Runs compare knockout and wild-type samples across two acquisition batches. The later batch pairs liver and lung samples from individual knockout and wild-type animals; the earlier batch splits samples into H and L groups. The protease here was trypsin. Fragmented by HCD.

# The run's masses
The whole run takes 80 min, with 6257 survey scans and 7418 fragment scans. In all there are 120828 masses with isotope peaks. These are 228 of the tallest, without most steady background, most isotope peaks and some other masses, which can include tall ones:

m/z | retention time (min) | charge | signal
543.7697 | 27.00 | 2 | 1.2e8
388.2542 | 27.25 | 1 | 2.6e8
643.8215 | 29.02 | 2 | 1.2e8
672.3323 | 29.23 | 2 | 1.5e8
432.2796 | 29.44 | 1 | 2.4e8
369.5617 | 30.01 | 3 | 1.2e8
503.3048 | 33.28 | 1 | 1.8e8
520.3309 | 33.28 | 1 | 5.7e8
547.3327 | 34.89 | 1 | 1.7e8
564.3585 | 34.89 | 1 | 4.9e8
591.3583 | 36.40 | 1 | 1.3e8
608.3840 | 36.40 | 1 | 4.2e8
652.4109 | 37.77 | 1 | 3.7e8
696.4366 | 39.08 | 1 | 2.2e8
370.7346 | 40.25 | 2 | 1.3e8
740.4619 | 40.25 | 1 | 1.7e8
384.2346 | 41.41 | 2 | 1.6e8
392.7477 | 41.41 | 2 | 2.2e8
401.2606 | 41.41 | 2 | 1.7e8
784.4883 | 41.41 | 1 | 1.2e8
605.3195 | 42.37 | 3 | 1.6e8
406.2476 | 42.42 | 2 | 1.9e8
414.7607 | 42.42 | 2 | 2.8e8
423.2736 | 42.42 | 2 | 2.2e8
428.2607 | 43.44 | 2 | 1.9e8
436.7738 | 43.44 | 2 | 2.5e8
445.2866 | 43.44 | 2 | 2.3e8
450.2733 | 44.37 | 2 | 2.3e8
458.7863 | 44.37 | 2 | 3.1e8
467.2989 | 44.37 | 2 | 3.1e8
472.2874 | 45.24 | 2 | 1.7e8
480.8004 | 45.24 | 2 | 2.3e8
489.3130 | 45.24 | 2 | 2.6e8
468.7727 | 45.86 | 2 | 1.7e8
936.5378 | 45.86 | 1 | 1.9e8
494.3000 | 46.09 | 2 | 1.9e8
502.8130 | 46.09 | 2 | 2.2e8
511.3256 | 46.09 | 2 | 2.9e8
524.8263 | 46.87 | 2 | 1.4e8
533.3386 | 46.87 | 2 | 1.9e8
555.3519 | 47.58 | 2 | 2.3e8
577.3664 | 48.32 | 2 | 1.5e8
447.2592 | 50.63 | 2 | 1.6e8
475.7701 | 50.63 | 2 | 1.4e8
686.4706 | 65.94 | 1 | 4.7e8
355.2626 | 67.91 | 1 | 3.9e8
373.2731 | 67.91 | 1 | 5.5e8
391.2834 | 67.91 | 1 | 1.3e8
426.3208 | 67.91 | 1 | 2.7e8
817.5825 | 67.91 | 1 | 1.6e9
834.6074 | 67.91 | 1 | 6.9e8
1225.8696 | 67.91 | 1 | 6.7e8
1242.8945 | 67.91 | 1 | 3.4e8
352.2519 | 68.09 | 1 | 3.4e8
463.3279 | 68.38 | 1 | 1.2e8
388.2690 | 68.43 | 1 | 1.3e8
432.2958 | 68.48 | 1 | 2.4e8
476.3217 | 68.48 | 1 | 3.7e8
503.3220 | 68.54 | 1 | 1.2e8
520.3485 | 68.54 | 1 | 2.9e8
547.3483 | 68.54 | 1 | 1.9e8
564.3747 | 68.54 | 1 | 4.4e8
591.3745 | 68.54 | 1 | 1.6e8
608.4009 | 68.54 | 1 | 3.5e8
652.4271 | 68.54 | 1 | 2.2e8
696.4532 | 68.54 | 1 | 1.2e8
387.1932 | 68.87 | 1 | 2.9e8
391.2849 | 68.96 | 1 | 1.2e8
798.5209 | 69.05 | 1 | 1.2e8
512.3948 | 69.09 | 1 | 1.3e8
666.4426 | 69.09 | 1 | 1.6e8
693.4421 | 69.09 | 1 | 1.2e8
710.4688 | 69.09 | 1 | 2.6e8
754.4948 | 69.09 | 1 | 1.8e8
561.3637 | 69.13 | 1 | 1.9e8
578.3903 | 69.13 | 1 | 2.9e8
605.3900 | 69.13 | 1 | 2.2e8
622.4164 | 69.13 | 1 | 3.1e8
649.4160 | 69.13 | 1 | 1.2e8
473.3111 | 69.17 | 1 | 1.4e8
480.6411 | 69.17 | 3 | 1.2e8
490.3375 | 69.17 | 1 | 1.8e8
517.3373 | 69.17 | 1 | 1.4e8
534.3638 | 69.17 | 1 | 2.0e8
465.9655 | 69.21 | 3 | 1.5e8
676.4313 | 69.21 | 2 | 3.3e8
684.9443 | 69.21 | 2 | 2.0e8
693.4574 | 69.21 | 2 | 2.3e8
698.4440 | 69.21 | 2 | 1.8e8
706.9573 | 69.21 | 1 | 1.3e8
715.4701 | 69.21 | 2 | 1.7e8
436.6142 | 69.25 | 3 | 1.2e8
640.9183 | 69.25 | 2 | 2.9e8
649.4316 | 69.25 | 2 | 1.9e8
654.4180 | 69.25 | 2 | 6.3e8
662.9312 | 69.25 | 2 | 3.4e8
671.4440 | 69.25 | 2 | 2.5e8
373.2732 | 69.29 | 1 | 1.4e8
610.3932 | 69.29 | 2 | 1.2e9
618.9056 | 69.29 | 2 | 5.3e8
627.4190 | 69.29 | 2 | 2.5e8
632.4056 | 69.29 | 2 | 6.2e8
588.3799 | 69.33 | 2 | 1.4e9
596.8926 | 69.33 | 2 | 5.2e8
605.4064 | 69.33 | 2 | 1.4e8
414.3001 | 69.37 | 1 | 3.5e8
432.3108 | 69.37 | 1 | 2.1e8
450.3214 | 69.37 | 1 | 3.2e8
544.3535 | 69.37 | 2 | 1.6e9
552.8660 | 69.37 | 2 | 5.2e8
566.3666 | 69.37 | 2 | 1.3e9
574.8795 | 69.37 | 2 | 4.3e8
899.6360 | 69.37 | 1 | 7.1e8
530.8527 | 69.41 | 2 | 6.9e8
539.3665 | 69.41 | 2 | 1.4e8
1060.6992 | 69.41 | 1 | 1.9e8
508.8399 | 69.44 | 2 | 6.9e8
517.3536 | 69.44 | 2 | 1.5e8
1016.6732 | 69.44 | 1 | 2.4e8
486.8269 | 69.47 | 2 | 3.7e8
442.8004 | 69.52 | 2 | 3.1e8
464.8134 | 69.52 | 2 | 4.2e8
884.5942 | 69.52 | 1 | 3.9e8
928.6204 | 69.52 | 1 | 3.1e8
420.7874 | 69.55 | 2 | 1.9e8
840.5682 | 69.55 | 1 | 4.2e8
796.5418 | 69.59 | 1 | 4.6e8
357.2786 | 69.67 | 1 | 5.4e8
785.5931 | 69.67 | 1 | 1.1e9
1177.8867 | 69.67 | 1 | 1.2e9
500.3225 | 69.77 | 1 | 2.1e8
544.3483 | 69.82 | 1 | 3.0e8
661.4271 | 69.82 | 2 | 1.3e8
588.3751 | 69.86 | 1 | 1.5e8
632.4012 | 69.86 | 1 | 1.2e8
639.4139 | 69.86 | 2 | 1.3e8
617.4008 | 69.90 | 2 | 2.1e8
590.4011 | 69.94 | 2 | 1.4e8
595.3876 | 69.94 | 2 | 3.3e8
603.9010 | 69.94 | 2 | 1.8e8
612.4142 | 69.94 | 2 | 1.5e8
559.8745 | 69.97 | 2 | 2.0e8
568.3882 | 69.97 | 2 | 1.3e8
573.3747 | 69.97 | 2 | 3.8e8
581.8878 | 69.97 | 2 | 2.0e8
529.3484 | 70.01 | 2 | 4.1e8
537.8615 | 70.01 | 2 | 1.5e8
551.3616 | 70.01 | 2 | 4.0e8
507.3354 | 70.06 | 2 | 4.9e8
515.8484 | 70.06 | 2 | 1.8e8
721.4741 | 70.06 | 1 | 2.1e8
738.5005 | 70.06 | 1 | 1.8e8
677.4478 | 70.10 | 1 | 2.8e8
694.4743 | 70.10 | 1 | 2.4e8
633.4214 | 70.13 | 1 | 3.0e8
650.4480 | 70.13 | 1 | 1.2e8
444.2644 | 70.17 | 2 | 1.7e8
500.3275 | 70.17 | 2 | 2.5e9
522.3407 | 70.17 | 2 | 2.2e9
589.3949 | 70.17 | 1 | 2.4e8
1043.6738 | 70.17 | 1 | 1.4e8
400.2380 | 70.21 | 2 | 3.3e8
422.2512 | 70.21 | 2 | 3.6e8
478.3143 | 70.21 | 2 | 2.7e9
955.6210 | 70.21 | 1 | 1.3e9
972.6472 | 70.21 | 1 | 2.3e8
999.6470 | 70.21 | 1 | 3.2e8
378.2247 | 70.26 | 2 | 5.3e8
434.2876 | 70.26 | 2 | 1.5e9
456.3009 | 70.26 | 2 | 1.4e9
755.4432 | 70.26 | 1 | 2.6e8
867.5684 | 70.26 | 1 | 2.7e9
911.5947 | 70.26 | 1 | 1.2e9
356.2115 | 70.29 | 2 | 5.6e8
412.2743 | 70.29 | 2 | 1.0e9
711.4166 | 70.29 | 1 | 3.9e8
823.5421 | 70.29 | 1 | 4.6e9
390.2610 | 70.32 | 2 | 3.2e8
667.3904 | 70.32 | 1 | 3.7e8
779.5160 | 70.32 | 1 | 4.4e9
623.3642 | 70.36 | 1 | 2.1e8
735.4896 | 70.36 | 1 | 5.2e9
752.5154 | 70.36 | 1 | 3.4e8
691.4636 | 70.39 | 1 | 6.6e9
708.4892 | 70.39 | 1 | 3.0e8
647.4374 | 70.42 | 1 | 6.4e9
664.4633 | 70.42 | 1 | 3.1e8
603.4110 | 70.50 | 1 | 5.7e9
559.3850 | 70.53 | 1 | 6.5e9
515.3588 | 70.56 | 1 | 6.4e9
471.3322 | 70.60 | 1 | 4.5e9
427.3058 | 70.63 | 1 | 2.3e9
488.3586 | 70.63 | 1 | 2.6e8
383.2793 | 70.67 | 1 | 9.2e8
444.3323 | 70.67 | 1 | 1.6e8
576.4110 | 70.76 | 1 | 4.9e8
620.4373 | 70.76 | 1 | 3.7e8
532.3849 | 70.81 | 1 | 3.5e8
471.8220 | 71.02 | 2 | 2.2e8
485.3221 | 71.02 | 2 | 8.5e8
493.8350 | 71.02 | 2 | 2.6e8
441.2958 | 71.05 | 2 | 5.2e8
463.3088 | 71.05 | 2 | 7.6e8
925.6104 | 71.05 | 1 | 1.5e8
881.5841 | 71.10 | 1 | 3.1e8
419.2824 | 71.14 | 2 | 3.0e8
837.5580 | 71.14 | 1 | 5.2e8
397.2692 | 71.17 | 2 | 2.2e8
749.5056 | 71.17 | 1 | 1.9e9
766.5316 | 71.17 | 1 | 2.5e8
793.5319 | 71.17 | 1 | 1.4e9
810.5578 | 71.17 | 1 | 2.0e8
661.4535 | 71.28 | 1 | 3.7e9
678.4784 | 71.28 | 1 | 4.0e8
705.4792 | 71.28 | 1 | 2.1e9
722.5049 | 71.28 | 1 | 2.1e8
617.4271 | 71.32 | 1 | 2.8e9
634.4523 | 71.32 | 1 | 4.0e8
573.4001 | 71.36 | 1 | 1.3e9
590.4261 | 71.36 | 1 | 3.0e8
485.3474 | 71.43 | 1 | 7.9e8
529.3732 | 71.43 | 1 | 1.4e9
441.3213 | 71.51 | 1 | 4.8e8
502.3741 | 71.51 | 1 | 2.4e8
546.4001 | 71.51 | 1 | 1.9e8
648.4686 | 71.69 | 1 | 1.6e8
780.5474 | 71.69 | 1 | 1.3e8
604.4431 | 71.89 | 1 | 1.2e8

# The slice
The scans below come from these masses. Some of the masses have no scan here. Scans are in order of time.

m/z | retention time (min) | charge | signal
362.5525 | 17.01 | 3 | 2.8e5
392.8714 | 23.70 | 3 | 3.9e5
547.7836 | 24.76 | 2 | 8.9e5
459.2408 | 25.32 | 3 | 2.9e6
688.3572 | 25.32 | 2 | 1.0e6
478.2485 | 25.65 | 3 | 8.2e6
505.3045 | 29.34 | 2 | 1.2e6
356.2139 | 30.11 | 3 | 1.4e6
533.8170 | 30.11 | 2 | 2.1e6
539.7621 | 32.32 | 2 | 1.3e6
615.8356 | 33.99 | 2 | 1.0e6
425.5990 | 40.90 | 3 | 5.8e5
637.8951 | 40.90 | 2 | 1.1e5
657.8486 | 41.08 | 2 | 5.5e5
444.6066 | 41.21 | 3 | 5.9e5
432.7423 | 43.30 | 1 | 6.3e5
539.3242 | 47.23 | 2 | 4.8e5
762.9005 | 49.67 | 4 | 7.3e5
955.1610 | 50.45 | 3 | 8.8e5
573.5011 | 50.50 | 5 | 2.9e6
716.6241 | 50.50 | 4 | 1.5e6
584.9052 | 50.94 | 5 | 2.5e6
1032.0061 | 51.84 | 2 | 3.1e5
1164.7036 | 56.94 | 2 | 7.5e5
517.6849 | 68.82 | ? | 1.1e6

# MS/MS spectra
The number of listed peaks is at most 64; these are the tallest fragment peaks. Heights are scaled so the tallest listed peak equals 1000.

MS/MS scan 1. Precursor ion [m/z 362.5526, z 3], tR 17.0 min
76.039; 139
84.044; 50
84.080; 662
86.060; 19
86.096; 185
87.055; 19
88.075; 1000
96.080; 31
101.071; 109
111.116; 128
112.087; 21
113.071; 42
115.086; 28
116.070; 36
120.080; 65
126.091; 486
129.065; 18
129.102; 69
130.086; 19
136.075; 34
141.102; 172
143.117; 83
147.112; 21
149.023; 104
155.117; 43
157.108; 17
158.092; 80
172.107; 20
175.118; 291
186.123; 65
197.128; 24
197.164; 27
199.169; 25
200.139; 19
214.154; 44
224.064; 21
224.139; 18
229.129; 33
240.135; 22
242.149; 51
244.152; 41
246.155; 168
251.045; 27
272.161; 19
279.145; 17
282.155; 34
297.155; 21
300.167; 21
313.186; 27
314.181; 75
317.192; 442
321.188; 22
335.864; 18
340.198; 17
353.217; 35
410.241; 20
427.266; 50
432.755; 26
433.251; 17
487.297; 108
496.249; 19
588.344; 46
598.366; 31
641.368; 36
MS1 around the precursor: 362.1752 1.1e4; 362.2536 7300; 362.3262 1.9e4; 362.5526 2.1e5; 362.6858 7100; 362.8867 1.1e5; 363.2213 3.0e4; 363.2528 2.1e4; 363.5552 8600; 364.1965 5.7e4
Assignments:
84.044 → Q-NH3 immonium
84.080 → K-NH3 immonium
86.096 → L/I immonium
101.071 → a(1)
112.087 → R-NH3 immonium
157.108 → y(1)-H2O
158.092 → a(2)
175.118 → y(1)
229.129 → y(2)-NH3
242.149 → int(AVA)
244.152 → y(5)^2
246.155 → y(2)
297.155 → b(3)-NH3
300.167 → y(3)-NH3
313.186 → int(AVAA)
314.181 → b(3)
317.192 → y(3)
487.297 → y(5)
Proposed peptide: QGKTALAVAAR, outside chance, 30%; alternatively (+57.02)-ALQKLQATR, outside chance, 15%
The evidence is split between these peptides.

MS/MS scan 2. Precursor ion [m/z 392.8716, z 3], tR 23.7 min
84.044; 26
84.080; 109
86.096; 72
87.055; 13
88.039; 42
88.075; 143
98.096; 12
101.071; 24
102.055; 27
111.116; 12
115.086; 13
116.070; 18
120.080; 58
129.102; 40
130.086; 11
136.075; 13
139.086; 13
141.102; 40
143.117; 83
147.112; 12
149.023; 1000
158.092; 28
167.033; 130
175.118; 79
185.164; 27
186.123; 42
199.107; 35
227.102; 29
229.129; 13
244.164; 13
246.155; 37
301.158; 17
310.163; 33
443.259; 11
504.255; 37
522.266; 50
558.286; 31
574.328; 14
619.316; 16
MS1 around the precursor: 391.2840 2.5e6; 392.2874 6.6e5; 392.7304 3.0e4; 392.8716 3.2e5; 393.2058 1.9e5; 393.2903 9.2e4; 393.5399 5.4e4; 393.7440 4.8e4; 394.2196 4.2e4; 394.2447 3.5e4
Assignments:
84.044 → E-H2O immonium
84.080 → K-NH3 immonium
88.039 → D immonium
102.055 → E immonium
120.080 → F immonium
158.092 → y(1)-NH3
175.118 → y(1)
186.123 → b(1)
229.129 → y(2)-NH3
246.155 → y(2)
301.158 → y(5)-H2O^2
310.163 → y(5)^2
443.259 → b(4)
504.255 → y(4)-H2O
522.266 → y(4)
558.286 → b(5)
619.316 → y(5)
Proposed peptide: (+57.02)-KVSADPEFAR, favoured, 80%

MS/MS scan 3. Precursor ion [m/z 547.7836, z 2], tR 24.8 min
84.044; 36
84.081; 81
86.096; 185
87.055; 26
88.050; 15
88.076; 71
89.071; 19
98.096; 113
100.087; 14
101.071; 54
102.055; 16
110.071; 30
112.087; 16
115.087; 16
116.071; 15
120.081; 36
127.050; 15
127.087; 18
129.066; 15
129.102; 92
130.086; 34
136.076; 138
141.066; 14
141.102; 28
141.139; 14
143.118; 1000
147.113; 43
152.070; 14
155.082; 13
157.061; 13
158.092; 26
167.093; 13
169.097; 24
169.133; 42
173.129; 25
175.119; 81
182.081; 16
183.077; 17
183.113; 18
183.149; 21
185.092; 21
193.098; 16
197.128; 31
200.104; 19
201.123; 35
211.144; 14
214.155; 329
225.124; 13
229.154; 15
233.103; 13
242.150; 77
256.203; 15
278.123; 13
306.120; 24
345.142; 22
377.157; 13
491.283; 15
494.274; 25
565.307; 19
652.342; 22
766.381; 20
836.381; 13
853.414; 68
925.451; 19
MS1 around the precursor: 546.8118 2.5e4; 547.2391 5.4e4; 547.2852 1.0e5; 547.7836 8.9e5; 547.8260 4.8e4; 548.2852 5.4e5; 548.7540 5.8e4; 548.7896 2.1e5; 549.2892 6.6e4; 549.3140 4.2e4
Assignments:
86.096 → L/I immonium
87.055 → N immonium
112.087 → R-NH3 immonium
120.081 → F immonium
143.118 → a(1)
158.092 → y(1)-NH3
175.119 → y(1)
214.155 → a(2)
242.150 → b(2)
494.274 → y(4)
565.307 → y(5)
652.342 → y(6)
766.381 → y(7)
836.381 → y(8)-NH3
853.414 → y(8)
Proposed peptide: (+57.02)-IASNSATAFR, favoured, 70%

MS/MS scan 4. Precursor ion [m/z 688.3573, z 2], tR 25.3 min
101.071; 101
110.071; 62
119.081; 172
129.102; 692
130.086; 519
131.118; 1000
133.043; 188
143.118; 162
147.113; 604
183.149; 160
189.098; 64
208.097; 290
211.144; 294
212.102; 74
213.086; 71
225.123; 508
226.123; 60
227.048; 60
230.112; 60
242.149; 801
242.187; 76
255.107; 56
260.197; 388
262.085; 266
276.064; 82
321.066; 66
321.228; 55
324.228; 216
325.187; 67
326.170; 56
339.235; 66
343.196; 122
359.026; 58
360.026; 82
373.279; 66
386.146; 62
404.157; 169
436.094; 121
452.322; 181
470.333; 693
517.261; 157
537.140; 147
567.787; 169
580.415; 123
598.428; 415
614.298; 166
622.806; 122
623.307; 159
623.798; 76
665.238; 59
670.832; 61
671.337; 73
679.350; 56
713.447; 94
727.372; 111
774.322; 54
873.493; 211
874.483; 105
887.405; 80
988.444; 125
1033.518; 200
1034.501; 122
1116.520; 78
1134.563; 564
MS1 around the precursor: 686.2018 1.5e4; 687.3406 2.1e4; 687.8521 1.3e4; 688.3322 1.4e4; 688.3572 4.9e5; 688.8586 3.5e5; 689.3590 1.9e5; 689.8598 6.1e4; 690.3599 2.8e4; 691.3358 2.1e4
Assignments:
101.071 → Q immonium
129.102 → y(1)-H2O
130.086 → y(1)-NH3
133.043 → C(cam) immonium
147.113 → y(1)
183.149 → int(PL-CO)
211.144 → int(PL)
212.102 → int(QT-H2O)
225.123 → b(2)-NH3
230.112 → int(QT)
242.149 → b(2)
242.187 → y(2)-H2O
260.197 → y(2)
262.085 → int(TC(+57.02))
276.064 → int(C(+57.02)D)
321.066 → int(C(+57.02)C(+57.02))
324.228 → int(PLL)
325.187 → b(3)-H2O
326.170 → b(3)-NH3
343.196 → b(3)
373.279 → y(3)
404.157 → int(C(+57.02)DK)
436.094 → int(C(+57.02)C(+57.02)D)
452.322 → y(4)-H2O
470.333 → y(4)
517.261 → y(8)^2
537.140 → int(TC(+57.02)C(+57.02)D)
567.787 → y(9)^2
598.428 → y(5)
622.806 → y(10)-H2O^2
623.307 → y(10)-NH3^2
679.350 → parent-H2O^2
873.493 → y(7)
1033.518 → y(8)
1116.520 → b(9)
1134.563 → y(9)
Proposed peptide: LQTC(+57.02)C(+57.02)DKPLLK, secure, 99%

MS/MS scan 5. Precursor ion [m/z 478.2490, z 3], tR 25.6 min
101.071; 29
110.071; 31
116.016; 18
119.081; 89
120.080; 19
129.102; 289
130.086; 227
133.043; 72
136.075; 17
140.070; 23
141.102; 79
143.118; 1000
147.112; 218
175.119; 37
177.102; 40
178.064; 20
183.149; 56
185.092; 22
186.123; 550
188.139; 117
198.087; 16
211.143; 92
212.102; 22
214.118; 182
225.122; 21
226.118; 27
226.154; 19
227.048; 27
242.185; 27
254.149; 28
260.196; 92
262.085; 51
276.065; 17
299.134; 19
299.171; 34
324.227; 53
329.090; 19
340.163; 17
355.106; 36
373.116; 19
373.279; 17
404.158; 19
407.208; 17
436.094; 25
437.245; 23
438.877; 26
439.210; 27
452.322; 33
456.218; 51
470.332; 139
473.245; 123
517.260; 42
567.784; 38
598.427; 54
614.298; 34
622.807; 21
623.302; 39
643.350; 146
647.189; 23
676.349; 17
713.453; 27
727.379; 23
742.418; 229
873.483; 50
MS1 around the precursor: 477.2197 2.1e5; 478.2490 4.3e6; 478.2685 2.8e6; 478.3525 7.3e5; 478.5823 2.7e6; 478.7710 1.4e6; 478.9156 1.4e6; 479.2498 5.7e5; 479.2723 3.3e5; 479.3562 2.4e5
Compared with scan 4, this peptide measures about 57.03 Da heavier. The peaks in common include that scan's y(1), y(2), y(3), y(4), y(5), y(7), y(8)^2 and y(9)^2. Moved by the same mass: scan 4's b(2) to 299.171.
Assignments:
101.071 → Q immonium
129.102 → y(1)-H2O
130.086 → y(1)-NH3
133.043 → C(cam) immonium
143.118 → a(1)
147.112 → y(1)
183.149 → int(PL-CO)
211.143 → int(PL)
226.154 → int(KP)
242.185 → y(2)-H2O
260.196 → y(2)
262.085 → int(TC(+57.02))
276.065 → int(C(+57.02)D)
299.171 → b(2)
324.227 → int(PLL)
373.279 → y(3)
404.158 → int(C(+57.02)DK)
436.094 → int(C(+57.02)C(+57.02)D)
437.245 → y(7)^2
452.322 → y(4)-H2O
470.332 → y(4)
517.260 → y(8)^2
567.784 → y(9)^2
598.427 → y(5)
622.807 → y(10)-H2O^2
623.302 → y(10)-NH3^2
713.453 → y(6)
873.483 → y(7)
Proposed peptide: (+57.02)-LQTC(+57.02)C(+57.02)DKPLLK, favoured, 75%

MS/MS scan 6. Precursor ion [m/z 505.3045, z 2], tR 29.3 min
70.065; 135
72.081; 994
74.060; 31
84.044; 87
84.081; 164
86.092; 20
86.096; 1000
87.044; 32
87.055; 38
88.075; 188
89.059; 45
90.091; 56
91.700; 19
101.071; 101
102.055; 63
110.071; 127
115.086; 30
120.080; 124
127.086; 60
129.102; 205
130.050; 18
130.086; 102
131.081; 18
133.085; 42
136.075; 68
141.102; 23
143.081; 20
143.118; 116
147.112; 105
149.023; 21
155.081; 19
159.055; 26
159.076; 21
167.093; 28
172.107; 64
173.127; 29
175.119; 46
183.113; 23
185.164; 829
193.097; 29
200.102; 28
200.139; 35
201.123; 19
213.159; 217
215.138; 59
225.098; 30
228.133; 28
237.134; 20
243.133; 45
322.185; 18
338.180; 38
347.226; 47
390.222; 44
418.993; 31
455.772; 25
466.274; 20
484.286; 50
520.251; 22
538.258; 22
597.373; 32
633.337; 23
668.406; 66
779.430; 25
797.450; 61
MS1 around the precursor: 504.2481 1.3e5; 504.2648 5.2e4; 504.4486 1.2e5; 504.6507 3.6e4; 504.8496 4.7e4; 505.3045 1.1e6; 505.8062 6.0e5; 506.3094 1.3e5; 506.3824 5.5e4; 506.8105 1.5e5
Assignments:
72.081 → V immonium
84.044 → E-H2O immonium
84.081 → K-NH3 immonium
86.096 → L/I immonium
102.055 → E immonium
110.071 → H immonium
129.102 → y(1)-H2O
130.086 → y(1)-NH3
147.112 → y(1)
173.127 → int(SI-CO)
183.113 → int(SI-H2O)
185.164 → a(2)
201.123 → int(SI)
213.159 → b(2)
215.138 → int(LE-CO)
225.098 → int(HS)
243.133 → int(LE)
322.185 → int(ALH)
338.180 → int(LHS)
347.226 → y(3)
390.222 → y(7)-H2O^2
455.772 → y(8)^2
466.274 → y(4)-H2O
484.286 → y(4)
597.373 → y(5)
668.406 → y(6)
797.450 → y(7)
Proposed peptide: VLEALHSIK, secure, 99%

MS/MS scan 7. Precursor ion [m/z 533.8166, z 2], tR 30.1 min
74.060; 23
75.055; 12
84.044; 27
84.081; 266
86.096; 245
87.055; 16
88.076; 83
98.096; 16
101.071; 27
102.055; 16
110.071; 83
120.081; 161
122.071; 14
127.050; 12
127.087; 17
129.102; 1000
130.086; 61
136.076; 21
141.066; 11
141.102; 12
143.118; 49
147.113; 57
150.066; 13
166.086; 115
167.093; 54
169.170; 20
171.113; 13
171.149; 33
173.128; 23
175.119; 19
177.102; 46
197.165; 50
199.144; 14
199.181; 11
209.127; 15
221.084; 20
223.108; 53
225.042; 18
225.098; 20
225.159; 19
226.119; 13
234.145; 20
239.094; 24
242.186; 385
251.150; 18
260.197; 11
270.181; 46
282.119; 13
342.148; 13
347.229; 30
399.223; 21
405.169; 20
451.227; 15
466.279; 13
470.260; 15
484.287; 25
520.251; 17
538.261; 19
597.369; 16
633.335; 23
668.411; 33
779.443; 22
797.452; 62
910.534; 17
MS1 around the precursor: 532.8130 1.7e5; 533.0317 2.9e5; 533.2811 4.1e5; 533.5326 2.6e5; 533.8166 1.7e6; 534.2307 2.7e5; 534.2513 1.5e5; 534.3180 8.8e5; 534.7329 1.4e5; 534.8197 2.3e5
Compared with scan 6, this peptide measures about 57.02 Da heavier. Shared peaks include scan 6's y(1), y(3), y(4), y(5), y(6) and y(7). Shifted by that mass: scan 6's b(2) to 270.181.
Assignments:
84.044 → E-H2O immonium
84.081 → K-NH3 immonium
86.096 → L/I immonium
102.055 → E immonium
110.071 → H immonium
129.102 → a(1)
130.086 → y(1)-NH3
147.113 → y(1)
225.098 → int(HS)
242.186 → a(2)
251.150 → int(LH)
260.197 → y(2)
270.181 → b(2)
347.229 → y(3)
399.223 → b(3)
451.227 → int(EALH)
466.279 → y(4)-H2O
470.260 → b(4)
484.287 → y(4)
597.369 → y(5)
668.411 → y(6)
779.443 → y(7)-H2O
797.452 → y(7)
910.534 → y(8)
Proposed peptide: (+57.02)-VLEALHSIK, favoured, 75%

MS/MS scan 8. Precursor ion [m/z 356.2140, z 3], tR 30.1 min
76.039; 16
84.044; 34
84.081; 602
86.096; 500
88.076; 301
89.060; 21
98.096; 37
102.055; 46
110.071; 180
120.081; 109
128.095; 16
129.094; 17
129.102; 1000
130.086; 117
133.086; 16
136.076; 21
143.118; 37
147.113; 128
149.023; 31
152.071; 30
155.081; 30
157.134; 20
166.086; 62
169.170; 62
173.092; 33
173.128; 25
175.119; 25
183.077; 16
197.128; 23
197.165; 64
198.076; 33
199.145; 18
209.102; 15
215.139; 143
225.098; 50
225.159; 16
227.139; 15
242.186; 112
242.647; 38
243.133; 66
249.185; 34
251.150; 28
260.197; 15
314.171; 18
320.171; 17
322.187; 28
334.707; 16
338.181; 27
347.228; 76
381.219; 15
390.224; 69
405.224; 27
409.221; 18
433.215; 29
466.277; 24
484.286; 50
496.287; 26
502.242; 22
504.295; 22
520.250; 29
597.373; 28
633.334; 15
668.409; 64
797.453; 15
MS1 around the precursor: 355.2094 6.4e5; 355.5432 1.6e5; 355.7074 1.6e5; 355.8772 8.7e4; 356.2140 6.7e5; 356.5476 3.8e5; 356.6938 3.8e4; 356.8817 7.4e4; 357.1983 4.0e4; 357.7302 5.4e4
Compared with scan 6, this peptide measures about 57.03 Da heavier. Recurring here: that scan's y(1), y(3), y(4), y(5), y(6) and y(7).
Assignments:
84.044 → E-H2O immonium
84.081 → K-NH3 immonium
86.096 → L/I immonium
102.055 → E immonium
110.071 → H immonium
129.102 → a(1)
130.086 → y(1)-NH3
147.113 → y(1)
215.139 → int(LE-CO)
225.098 → int(HS)
242.186 → a(2)
242.647 → y(4)^2
243.133 → int(LE)
251.150 → int(LH)
260.197 → y(2)
314.171 → int(LEA)
320.171 → int(LHS-H2O)
322.187 → int(ALH)
334.707 → y(6)^2
338.181 → int(LHS)
347.228 → y(3)
390.224 → y(7)-H2O^2
409.221 → int(ALHS)
466.277 → y(4)-H2O
484.286 → y(4)
597.373 → y(5)
668.409 → y(6)
797.453 → y(7)
Proposed peptide: (+57.02)-VLEALHSIK, favoured, 75%

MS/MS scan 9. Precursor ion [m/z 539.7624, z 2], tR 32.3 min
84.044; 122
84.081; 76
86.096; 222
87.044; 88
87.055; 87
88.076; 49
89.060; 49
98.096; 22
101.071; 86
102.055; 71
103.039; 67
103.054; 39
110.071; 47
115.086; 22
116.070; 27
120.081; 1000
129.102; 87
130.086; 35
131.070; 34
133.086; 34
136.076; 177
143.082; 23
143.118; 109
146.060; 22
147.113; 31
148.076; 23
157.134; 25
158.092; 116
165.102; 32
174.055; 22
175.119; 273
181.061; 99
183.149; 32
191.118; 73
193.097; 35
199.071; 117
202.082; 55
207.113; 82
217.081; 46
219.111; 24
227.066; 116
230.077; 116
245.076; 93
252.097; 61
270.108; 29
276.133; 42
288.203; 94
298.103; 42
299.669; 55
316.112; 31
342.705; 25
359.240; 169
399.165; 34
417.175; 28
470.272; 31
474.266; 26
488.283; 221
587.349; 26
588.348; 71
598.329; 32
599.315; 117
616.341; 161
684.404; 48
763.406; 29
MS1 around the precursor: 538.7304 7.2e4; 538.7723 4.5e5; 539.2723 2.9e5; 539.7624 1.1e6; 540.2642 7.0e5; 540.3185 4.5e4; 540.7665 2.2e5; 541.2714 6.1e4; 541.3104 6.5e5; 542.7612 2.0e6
Assignments:
84.044 → E-H2O immonium
86.096 → L/I immonium
101.071 → Q immonium
102.055 → a(1)
120.081 → F immonium
158.092 → y(1)-NH3
175.119 → y(1)
191.118 → int(AF-CO)
217.081 → a(2)
219.111 → int(AF)
227.066 → b(2)-H2O
245.076 → b(2)
276.133 → int(FQ)
288.203 → y(2)
298.103 → b(3)-H2O
299.669 → y(5)-H2O^2
316.112 → b(3)
359.240 → y(3)
470.272 → y(4)-H2O
488.283 → y(4)
598.329 → y(5)-H2O
599.315 → y(5)-NH3
616.341 → y(5)
763.406 → y(6)
Proposed peptide: EDAFQEAIR, secure, 99%

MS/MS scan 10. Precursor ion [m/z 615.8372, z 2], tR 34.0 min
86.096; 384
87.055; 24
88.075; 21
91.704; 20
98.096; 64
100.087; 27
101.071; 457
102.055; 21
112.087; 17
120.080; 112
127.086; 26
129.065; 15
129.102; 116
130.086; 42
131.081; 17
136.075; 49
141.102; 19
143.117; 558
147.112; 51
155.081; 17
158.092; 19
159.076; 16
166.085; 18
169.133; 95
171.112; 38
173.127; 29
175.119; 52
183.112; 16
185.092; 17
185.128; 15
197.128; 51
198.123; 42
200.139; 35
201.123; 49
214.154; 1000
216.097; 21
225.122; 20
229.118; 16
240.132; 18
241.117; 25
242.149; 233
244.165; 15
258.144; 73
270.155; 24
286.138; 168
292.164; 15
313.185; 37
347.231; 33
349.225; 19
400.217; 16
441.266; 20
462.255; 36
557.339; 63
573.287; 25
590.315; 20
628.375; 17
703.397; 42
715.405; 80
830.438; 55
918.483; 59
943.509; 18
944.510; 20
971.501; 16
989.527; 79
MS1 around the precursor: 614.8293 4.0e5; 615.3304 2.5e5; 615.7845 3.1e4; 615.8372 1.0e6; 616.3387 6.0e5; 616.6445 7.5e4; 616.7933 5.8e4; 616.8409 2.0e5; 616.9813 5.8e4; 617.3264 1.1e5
Assignments:
86.096 → L/I immonium
101.071 → a(1)
129.065 → b(1)
129.102 → y(1)-H2O
130.086 → y(1)-NH3
131.081 → int(AS-CO)
147.112 → y(1)
159.076 → int(AS)
173.127 → int(SL-CO)
183.112 → int(SL-H2O)
185.128 → int(LA)
201.123 → int(SL)
214.154 → a(2)
216.097 → int(SQ)
242.149 → b(2)
313.185 → b(3)
347.231 → y(3)
400.217 → b(4)
462.255 → y(4)
573.287 → y(5)-NH3
590.315 → y(5)
703.397 → y(6)
918.483 → y(8)
971.501 → y(9)-H2O
989.527 → y(9)
Proposed peptide: (+57.02)-ALASQLQDSLK, probable, 85%

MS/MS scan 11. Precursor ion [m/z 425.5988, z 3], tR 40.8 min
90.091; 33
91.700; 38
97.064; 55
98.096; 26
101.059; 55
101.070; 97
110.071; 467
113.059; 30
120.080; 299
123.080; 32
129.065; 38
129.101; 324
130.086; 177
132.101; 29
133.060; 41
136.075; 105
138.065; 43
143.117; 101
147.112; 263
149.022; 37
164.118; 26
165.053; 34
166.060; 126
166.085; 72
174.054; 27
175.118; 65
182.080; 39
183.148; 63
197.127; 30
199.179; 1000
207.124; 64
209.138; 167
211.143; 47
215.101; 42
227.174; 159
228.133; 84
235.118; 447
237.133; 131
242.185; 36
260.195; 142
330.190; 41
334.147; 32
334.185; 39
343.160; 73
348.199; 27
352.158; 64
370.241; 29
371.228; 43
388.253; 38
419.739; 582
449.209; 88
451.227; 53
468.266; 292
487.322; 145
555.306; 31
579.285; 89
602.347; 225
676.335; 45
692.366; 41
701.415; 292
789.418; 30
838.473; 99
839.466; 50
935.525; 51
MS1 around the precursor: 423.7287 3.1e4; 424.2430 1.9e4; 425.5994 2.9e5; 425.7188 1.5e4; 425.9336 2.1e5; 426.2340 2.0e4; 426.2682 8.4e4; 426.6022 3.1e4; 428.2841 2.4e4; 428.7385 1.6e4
Assignments:
101.070 → Q immonium
110.071 → H immonium
129.101 → y(1)-H2O
130.086 → y(1)-NH3
147.112 → y(1)
183.148 → int(LP-CO)
199.179 → a(2)
207.124 → int(PH-CO)
209.138 → int(HV-CO)
211.143 → int(LP)
215.101 → int(VD)
227.174 → b(2)
228.133 → int(VQ)
235.118 → int(PH)
237.133 → int(HV)
242.185 → y(2)-H2O
260.195 → y(2)
334.185 → int(PHV)
343.160 → int(DVQ)
348.199 → int(LPH)
352.158 → int(HVD)
370.241 → y(3)-H2O
371.228 → y(3)-NH3
388.253 → y(3)
419.739 → y(7)^2
449.209 → int(PHVD)
451.227 → int(HVDV)
468.266 → y(8)^2
487.322 → y(4)
602.347 → y(5)
676.335 → int(PHVDVQ)
701.415 → y(6)
838.473 → y(7)
935.525 → y(8)
Proposed peptide: LILPHVDVQLK, secure, 99%

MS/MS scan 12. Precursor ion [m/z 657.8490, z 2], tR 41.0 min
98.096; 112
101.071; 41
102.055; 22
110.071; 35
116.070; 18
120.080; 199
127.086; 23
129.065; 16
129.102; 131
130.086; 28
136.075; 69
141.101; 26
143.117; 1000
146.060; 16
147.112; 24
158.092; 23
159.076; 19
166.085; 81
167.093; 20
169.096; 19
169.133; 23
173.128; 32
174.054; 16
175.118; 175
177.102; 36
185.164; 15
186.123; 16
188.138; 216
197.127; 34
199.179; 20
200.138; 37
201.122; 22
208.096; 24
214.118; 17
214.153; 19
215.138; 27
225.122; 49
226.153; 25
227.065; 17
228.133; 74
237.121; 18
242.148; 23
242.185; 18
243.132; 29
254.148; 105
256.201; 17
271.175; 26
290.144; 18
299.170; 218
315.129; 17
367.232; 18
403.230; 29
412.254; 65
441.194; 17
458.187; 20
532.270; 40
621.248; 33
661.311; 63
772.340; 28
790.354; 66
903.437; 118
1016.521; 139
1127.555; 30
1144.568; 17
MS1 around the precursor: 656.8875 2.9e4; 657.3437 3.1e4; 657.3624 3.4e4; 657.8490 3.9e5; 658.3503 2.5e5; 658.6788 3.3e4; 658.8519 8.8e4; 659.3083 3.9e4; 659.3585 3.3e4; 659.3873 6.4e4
Assignments:
101.071 → Q immonium
102.055 → E immonium
143.117 → a(1)
158.092 → y(1)-NH3
175.118 → y(1)
214.153 → int(QL-CO)
215.138 → int(LE-CO)
225.122 → int(LE-H2O)
242.148 → int(QL)
243.132 → int(LE)
271.175 → a(2)
290.144 → y(2)
299.170 → b(2)
403.230 → y(3)
412.254 → b(3)
532.270 → y(4)
661.311 → y(5)
772.340 → y(6)-H2O
790.354 → y(6)
903.437 → y(7)
1016.521 → y(8)
1127.555 → y(9)-NH3
1144.568 → y(9)
Proposed peptide: (+57.02)-IQLLEEELDR, probable, 90%

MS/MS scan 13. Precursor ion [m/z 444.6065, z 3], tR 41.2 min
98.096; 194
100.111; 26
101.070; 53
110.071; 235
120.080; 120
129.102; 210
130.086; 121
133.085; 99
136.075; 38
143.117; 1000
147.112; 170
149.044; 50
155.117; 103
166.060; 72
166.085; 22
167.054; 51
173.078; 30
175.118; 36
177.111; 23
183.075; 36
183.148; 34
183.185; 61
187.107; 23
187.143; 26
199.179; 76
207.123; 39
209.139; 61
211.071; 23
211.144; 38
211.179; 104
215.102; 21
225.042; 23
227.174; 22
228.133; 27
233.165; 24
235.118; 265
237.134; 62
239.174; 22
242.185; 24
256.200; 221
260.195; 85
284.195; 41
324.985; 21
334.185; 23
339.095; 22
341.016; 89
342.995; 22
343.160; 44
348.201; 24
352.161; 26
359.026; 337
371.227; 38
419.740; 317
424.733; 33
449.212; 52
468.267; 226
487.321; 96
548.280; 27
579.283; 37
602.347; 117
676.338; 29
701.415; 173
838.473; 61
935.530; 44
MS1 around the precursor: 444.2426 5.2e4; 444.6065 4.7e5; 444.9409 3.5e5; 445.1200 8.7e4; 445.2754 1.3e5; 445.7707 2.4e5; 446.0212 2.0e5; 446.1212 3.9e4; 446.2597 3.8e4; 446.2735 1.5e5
Relative to scan 11, the neutral mass is about 57.02 Da heavier. The peaks in common include that scan's y(2), y(4), y(5), y(6), y(7), y(7)^2, y(8) and y(8)^2. Shifted by that mass: scan 11's b(2) to 284.195.
Assignments:
101.070 → Q immonium
110.071 → H immonium
129.102 → y(1)-H2O
130.086 → y(1)-NH3
143.117 → a(1)
147.112 → y(1)
183.148 → int(LP-CO)
187.107 → int(VD-CO)
199.179 → int(IL-CO)
207.123 → int(PH-CO)
209.139 → int(HV-CO)
211.144 → int(LP)
215.102 → int(VD)
227.174 → int(IL)
228.133 → int(VQ)
235.118 → int(PH)
237.134 → int(HV)
242.185 → y(2)-H2O
256.200 → a(2)
260.195 → y(2)
284.195 → b(2)
334.185 → int(PHV)
343.160 → int(DVQ)
348.201 → int(LPH)
352.161 → int(HVD)
371.227 → y(3)-NH3
419.740 → y(7)^2
449.212 → int(PHVD)
468.267 → y(8)^2
487.321 → y(4)
548.280 → int(PHVDV)
602.347 → y(5)
676.338 → int(PHVDVQ)
701.415 → y(6)
838.473 → y(7)
935.530 → y(8)
Proposed peptide: (+57.02)-LILPHVDVQLK, favoured, 70%

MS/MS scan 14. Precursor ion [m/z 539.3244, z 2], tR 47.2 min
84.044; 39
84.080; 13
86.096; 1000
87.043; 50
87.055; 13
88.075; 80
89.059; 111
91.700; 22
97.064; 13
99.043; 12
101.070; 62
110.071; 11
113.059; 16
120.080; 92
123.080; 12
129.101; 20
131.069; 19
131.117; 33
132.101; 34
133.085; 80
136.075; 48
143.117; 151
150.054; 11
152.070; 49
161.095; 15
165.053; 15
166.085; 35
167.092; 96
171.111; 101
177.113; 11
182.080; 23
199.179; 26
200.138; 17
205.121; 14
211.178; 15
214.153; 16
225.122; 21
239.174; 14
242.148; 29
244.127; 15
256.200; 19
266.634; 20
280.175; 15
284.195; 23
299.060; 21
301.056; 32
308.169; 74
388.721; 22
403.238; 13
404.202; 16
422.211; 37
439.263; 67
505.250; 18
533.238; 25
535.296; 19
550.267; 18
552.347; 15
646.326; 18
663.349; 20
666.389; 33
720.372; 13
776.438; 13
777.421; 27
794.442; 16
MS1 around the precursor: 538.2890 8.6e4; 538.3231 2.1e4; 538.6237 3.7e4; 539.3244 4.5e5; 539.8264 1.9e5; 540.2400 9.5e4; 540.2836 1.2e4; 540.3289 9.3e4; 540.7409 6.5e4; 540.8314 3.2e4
Assignments: none
Proposed peptide: none found

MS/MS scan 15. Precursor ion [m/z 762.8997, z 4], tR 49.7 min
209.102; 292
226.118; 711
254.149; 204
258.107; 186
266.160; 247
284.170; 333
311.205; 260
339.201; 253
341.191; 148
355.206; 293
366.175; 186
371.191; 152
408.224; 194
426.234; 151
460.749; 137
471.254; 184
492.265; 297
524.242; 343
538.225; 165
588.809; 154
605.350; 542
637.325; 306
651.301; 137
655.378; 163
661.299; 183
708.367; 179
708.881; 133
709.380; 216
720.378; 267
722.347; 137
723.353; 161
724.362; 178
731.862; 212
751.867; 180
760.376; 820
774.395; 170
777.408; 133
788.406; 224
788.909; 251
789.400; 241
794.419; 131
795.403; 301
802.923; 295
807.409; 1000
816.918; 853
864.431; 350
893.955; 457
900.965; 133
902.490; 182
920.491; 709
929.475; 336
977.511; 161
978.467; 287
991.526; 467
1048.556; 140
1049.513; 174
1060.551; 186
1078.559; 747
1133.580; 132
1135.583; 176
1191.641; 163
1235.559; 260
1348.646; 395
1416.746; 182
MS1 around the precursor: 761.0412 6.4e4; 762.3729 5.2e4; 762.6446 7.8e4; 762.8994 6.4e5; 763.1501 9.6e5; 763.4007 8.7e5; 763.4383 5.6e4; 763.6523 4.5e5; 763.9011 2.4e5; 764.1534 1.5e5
Assignments:
209.102 → int(HA)
226.118 → int(PGA)
258.107 → int(ADA)
266.160 → y(2)-H2O
284.170 → y(2)
339.201 → b(3)-NH3
355.206 → y(3)
366.175 → int(HLD)
371.191 → int(ADAL)
426.234 → int(PGALS)
460.749 → y(8)^2
471.254 → b(4)
492.265 → y(4)
588.809 → b(12)^2
605.350 → y(5)
655.378 → b(6)
708.881 → y(14)^2
709.380 → b(7)-NH3
720.378 → y(6)
751.867 → b(15)-NH3^2
760.376 → b(15)^2
789.400 → y(7)-H2O
807.409 → y(7)
816.918 → b(16)^2
893.955 → b(18)^2
920.491 → y(8)
929.475 → b(19)^2
991.526 → y(9)
1060.551 → y(10)-H2O
1078.559 → y(10)
1191.641 → y(11)
1416.746 → y(14)
Proposed peptide: (+57.02)-KVADALANAAGHLDDLPGALSALSDLHAHK, favoured, 75%

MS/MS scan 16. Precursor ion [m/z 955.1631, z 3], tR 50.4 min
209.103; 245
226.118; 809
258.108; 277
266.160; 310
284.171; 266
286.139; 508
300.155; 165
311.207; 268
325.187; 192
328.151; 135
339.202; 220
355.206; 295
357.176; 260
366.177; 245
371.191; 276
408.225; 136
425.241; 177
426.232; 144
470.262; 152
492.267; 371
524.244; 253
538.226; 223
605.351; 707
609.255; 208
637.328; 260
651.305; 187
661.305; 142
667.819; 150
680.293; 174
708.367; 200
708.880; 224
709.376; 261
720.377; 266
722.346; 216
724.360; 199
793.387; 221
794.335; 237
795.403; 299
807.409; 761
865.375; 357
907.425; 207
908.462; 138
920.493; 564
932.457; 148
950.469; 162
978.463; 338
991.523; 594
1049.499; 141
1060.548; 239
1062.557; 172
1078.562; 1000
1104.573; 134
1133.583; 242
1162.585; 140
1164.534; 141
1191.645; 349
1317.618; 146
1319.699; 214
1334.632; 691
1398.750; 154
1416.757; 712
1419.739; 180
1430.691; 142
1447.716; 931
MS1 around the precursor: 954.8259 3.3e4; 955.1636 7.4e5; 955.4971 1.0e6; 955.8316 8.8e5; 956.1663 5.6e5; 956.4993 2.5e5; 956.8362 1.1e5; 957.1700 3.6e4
Assignments:
209.103 → int(HA)
226.118 → int(PGA)
258.108 → int(ADA)
266.160 → y(2)-H2O
284.171 → y(2)
286.139 → b(3)
300.155 → int(DAL)
339.202 → int(LPGA)
355.206 → y(3)
357.176 → b(4)
366.177 → int(HLD)
371.191 → int(ADAL)
426.232 → int(PGALS)
470.262 → b(5)
492.267 → y(4)
605.351 → y(5)
637.328 → b(7)-H2O
667.819 → b(14)^2
708.367 → b(8)-H2O
708.880 → y(14)^2
709.376 → y(14)^2 M+1
720.377 → y(6)
724.360 → b(15)^2
807.409 → y(7)
920.493 → y(8)
991.523 → y(9)
1060.548 → y(10)-H2O
1078.562 → y(10)
1104.573 → b(12)
1191.645 → y(11)
1319.699 → y(13)
1334.632 → b(14)
1398.750 → y(14)-H2O
1416.757 → y(14)
1430.691 → b(15)-NH3
1447.716 → b(15)
Proposed peptide: VADALANAAGHLDDLPGALSALSDLHAHK, secure, 99%

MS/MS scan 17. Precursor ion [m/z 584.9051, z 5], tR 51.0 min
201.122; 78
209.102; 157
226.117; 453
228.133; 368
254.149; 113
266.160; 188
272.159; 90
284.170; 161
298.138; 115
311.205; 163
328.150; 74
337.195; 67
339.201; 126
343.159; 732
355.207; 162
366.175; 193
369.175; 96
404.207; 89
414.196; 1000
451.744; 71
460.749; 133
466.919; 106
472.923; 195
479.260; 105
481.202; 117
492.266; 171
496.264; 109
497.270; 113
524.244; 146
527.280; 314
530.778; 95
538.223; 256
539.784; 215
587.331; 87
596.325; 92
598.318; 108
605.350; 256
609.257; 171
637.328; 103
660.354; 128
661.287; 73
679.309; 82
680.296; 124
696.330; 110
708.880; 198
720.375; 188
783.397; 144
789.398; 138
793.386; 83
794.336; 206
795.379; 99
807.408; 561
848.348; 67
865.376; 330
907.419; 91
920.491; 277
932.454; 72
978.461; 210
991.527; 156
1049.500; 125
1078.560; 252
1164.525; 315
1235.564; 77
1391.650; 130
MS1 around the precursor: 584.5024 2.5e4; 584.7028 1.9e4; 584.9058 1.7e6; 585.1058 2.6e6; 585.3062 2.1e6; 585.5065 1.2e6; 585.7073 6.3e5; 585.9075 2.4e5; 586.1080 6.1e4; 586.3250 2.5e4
Compared with scan 16, the neutral mass is about 57.02 Da heavier. Shared peaks include scan 16's y(4), y(5), y(6), y(7), y(8), y(9), y(10) and y(14)^2. Moved by the same mass, divided by the ion's charge: that scan's b(3) to 343.159, b(4) to 414.196, b(5) to 527.280, b(14) to 1391.650, b(14)^2 to 696.330.
Assignments:
201.122 → int(LS)
209.102 → int(HA)
226.117 → int(PGA)
228.133 → b(2)
254.149 → int(ALS-H2O)
266.160 → y(2)-H2O
272.159 → int(ALS)
284.170 → y(2)
337.195 → y(3)-H2O
339.201 → int(LPGA)
343.159 → b(3)
355.207 → y(3)
366.175 → int(HLD)
404.207 → y(7)^2
414.196 → b(4)
451.744 → y(8)-H2O^2
460.749 → y(8)^2
472.923 → y(14)^3
481.202 → int(HLDD)
492.266 → y(4)
496.264 → y(9)^2
497.270 → int(PGALSA)
527.280 → b(5)
530.778 → y(10)-H2O^2
539.784 → y(10)^2
596.325 → y(11)^2
598.318 → b(6)
605.350 → y(5)
660.354 → y(13)^2
696.330 → b(14)^2
708.880 → y(14)^2
720.375 → y(6)
783.397 → b(8)
789.398 → y(7)-H2O
807.408 → y(7)
920.491 → y(8)
991.527 → y(9)
1078.560 → y(10)
1391.650 → b(14)
Proposed peptide: (+57.02)-VADALANAAGHLDDLPGALSALSDLHAHK, favoured, 75%

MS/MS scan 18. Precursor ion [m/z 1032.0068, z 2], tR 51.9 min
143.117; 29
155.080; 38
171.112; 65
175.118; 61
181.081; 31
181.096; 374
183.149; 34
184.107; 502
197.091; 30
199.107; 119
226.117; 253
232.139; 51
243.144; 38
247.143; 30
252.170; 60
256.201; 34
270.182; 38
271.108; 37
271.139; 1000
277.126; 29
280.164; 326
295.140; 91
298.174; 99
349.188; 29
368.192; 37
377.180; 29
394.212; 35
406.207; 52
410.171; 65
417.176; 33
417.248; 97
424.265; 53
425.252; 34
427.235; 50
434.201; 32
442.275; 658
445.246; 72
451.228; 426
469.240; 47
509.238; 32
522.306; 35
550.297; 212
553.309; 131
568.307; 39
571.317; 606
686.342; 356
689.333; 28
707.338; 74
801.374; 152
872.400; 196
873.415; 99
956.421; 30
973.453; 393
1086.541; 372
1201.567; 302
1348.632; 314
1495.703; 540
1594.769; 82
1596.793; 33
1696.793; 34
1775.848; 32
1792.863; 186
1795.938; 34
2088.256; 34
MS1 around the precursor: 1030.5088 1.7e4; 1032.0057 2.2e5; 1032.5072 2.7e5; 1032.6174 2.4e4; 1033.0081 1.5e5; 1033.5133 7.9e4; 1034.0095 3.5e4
Assignments:
143.117 → int(LG-CO)
171.112 → int(LG)
175.118 → y(1)
181.096 → int(PT-H2O)
199.107 → int(PT)
232.139 → y(2)
243.144 → a(2)
247.143 → int(VF)
271.139 → b(2)
280.164 → int(PTV-H2O)
295.140 → int(FF)
298.174 → int(PTV)
368.192 → b(3)
394.212 → int(VFF)
410.171 → int(FFD)
424.265 → y(4)-H2O
425.252 → y(4)-NH3
442.275 → y(4)
445.246 → int(PTVF)
451.228 → b(4)-H2O
469.240 → b(4)
509.238 → int(VFFD)
550.297 → b(5)-H2O
553.309 → y(5)-H2O
568.307 → b(5)
571.317 → y(5)
686.342 → y(6)
707.338 → int(PTVFFD)
801.374 → y(7)
872.400 → y(8)
956.421 → y(9)-NH3
973.453 → y(9)
1086.541 → y(10)
1201.567 → y(11)
1348.632 → y(12)
1495.703 → y(13)
1594.769 → y(14)
1775.848 → y(16)-NH3
1792.863 → y(16)
Proposed peptide: (+57.02)-VNPTVFFDITADDEPLGR, favoured, 75%

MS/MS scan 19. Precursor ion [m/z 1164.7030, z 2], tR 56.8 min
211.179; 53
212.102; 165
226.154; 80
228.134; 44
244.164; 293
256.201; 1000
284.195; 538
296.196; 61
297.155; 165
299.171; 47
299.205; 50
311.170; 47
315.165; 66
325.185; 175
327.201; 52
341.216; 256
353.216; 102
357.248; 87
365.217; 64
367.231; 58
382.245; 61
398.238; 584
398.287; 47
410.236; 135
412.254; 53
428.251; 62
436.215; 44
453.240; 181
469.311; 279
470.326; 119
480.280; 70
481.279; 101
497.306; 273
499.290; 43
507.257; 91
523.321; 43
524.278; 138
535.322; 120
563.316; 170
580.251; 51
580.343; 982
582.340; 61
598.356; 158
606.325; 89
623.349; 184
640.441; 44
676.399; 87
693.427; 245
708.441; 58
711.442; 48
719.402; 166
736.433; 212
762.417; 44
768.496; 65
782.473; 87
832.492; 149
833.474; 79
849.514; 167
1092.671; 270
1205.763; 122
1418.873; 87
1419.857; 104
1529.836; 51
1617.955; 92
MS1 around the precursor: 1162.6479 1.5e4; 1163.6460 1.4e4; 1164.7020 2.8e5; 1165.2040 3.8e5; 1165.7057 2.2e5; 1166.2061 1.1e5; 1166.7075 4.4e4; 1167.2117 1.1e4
Assignments:
212.102 → int(PN)
226.154 → y(2)-H2O
228.134 → int(NI)
244.164 → y(2)
256.201 → a(2)
284.195 → b(2)
299.171 → int(QAV)
315.165 → int(GGVT)
325.185 → int(LPN)
327.201 → int(LGGV)
341.216 → b(3)
357.248 → y(3)
367.231 → int(GVLP)
398.238 → b(4)
412.254 → int(IQAV)
453.240 → int(PNIQ)
469.311 → a(5)
470.326 → y(4)
497.306 → b(5)
524.278 → int(PNIQA)
580.343 → b(6)-H2O
598.356 → b(6)
623.349 → int(PNIQAV)
640.441 → y(6)
693.427 → b(7)-H2O
711.442 → b(7)
768.496 → y(7)
782.473 → b(8)
1092.671 → y(10)
1205.763 → y(11)
1418.873 → y(14)
1617.955 → y(16)
Proposed peptide: (+57.02)-LLGGVTIAQGGVLPNIQAVLLPK, favoured, 75%

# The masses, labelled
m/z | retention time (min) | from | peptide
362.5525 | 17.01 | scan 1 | QGKTALAVAAR (only a guess)
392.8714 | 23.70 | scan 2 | (+57.02)-KVSADPEFAR (uncertain)
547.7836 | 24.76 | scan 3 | (+57.02)-IASNSATAFR (uncertain)
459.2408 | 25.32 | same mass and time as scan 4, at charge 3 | LQTC(+57.02)C(+57.02)DKPLLK
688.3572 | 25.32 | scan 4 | LQTC(+57.02)C(+57.02)DKPLLK
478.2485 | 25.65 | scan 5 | (+57.02)-LQTC(+57.02)C(+57.02)DKPLLK (uncertain)
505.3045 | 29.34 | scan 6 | VLEALHSIK
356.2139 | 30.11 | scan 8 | (+57.02)-VLEALHSIK (uncertain)
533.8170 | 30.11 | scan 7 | (+57.02)-VLEALHSIK (uncertain)
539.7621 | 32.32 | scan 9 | EDAFQEAIR
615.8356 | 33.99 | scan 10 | (+57.02)-ALASQLQDSLK
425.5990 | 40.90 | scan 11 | LILPHVDVQLK
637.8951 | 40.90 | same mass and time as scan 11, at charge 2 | LILPHVDVQLK
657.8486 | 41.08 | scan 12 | (+57.02)-IQLLEEELDR
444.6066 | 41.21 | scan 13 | (+57.02)-LILPHVDVQLK (uncertain)
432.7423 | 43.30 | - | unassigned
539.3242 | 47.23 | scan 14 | unassigned
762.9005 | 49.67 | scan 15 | (+57.02)-KVADALANAAGHLDDLPGALSALSDLHAHK (uncertain)
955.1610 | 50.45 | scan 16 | VADALANAAGHLDDLPGALSALSDLHAHK
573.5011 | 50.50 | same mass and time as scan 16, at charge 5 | VADALANAAGHLDDLPGALSALSDLHAHK
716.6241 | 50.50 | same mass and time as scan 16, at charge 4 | VADALANAAGHLDDLPGALSALSDLHAHK
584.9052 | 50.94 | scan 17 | (+57.02)-VADALANAAGHLDDLPGALSALSDLHAHK (uncertain)
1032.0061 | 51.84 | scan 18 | (+57.02)-VNPTVFFDITADDEPLGR (uncertain)
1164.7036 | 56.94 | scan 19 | (+57.02)-LLGGVTIAQGGVLPNIQAVLLPK (uncertain)
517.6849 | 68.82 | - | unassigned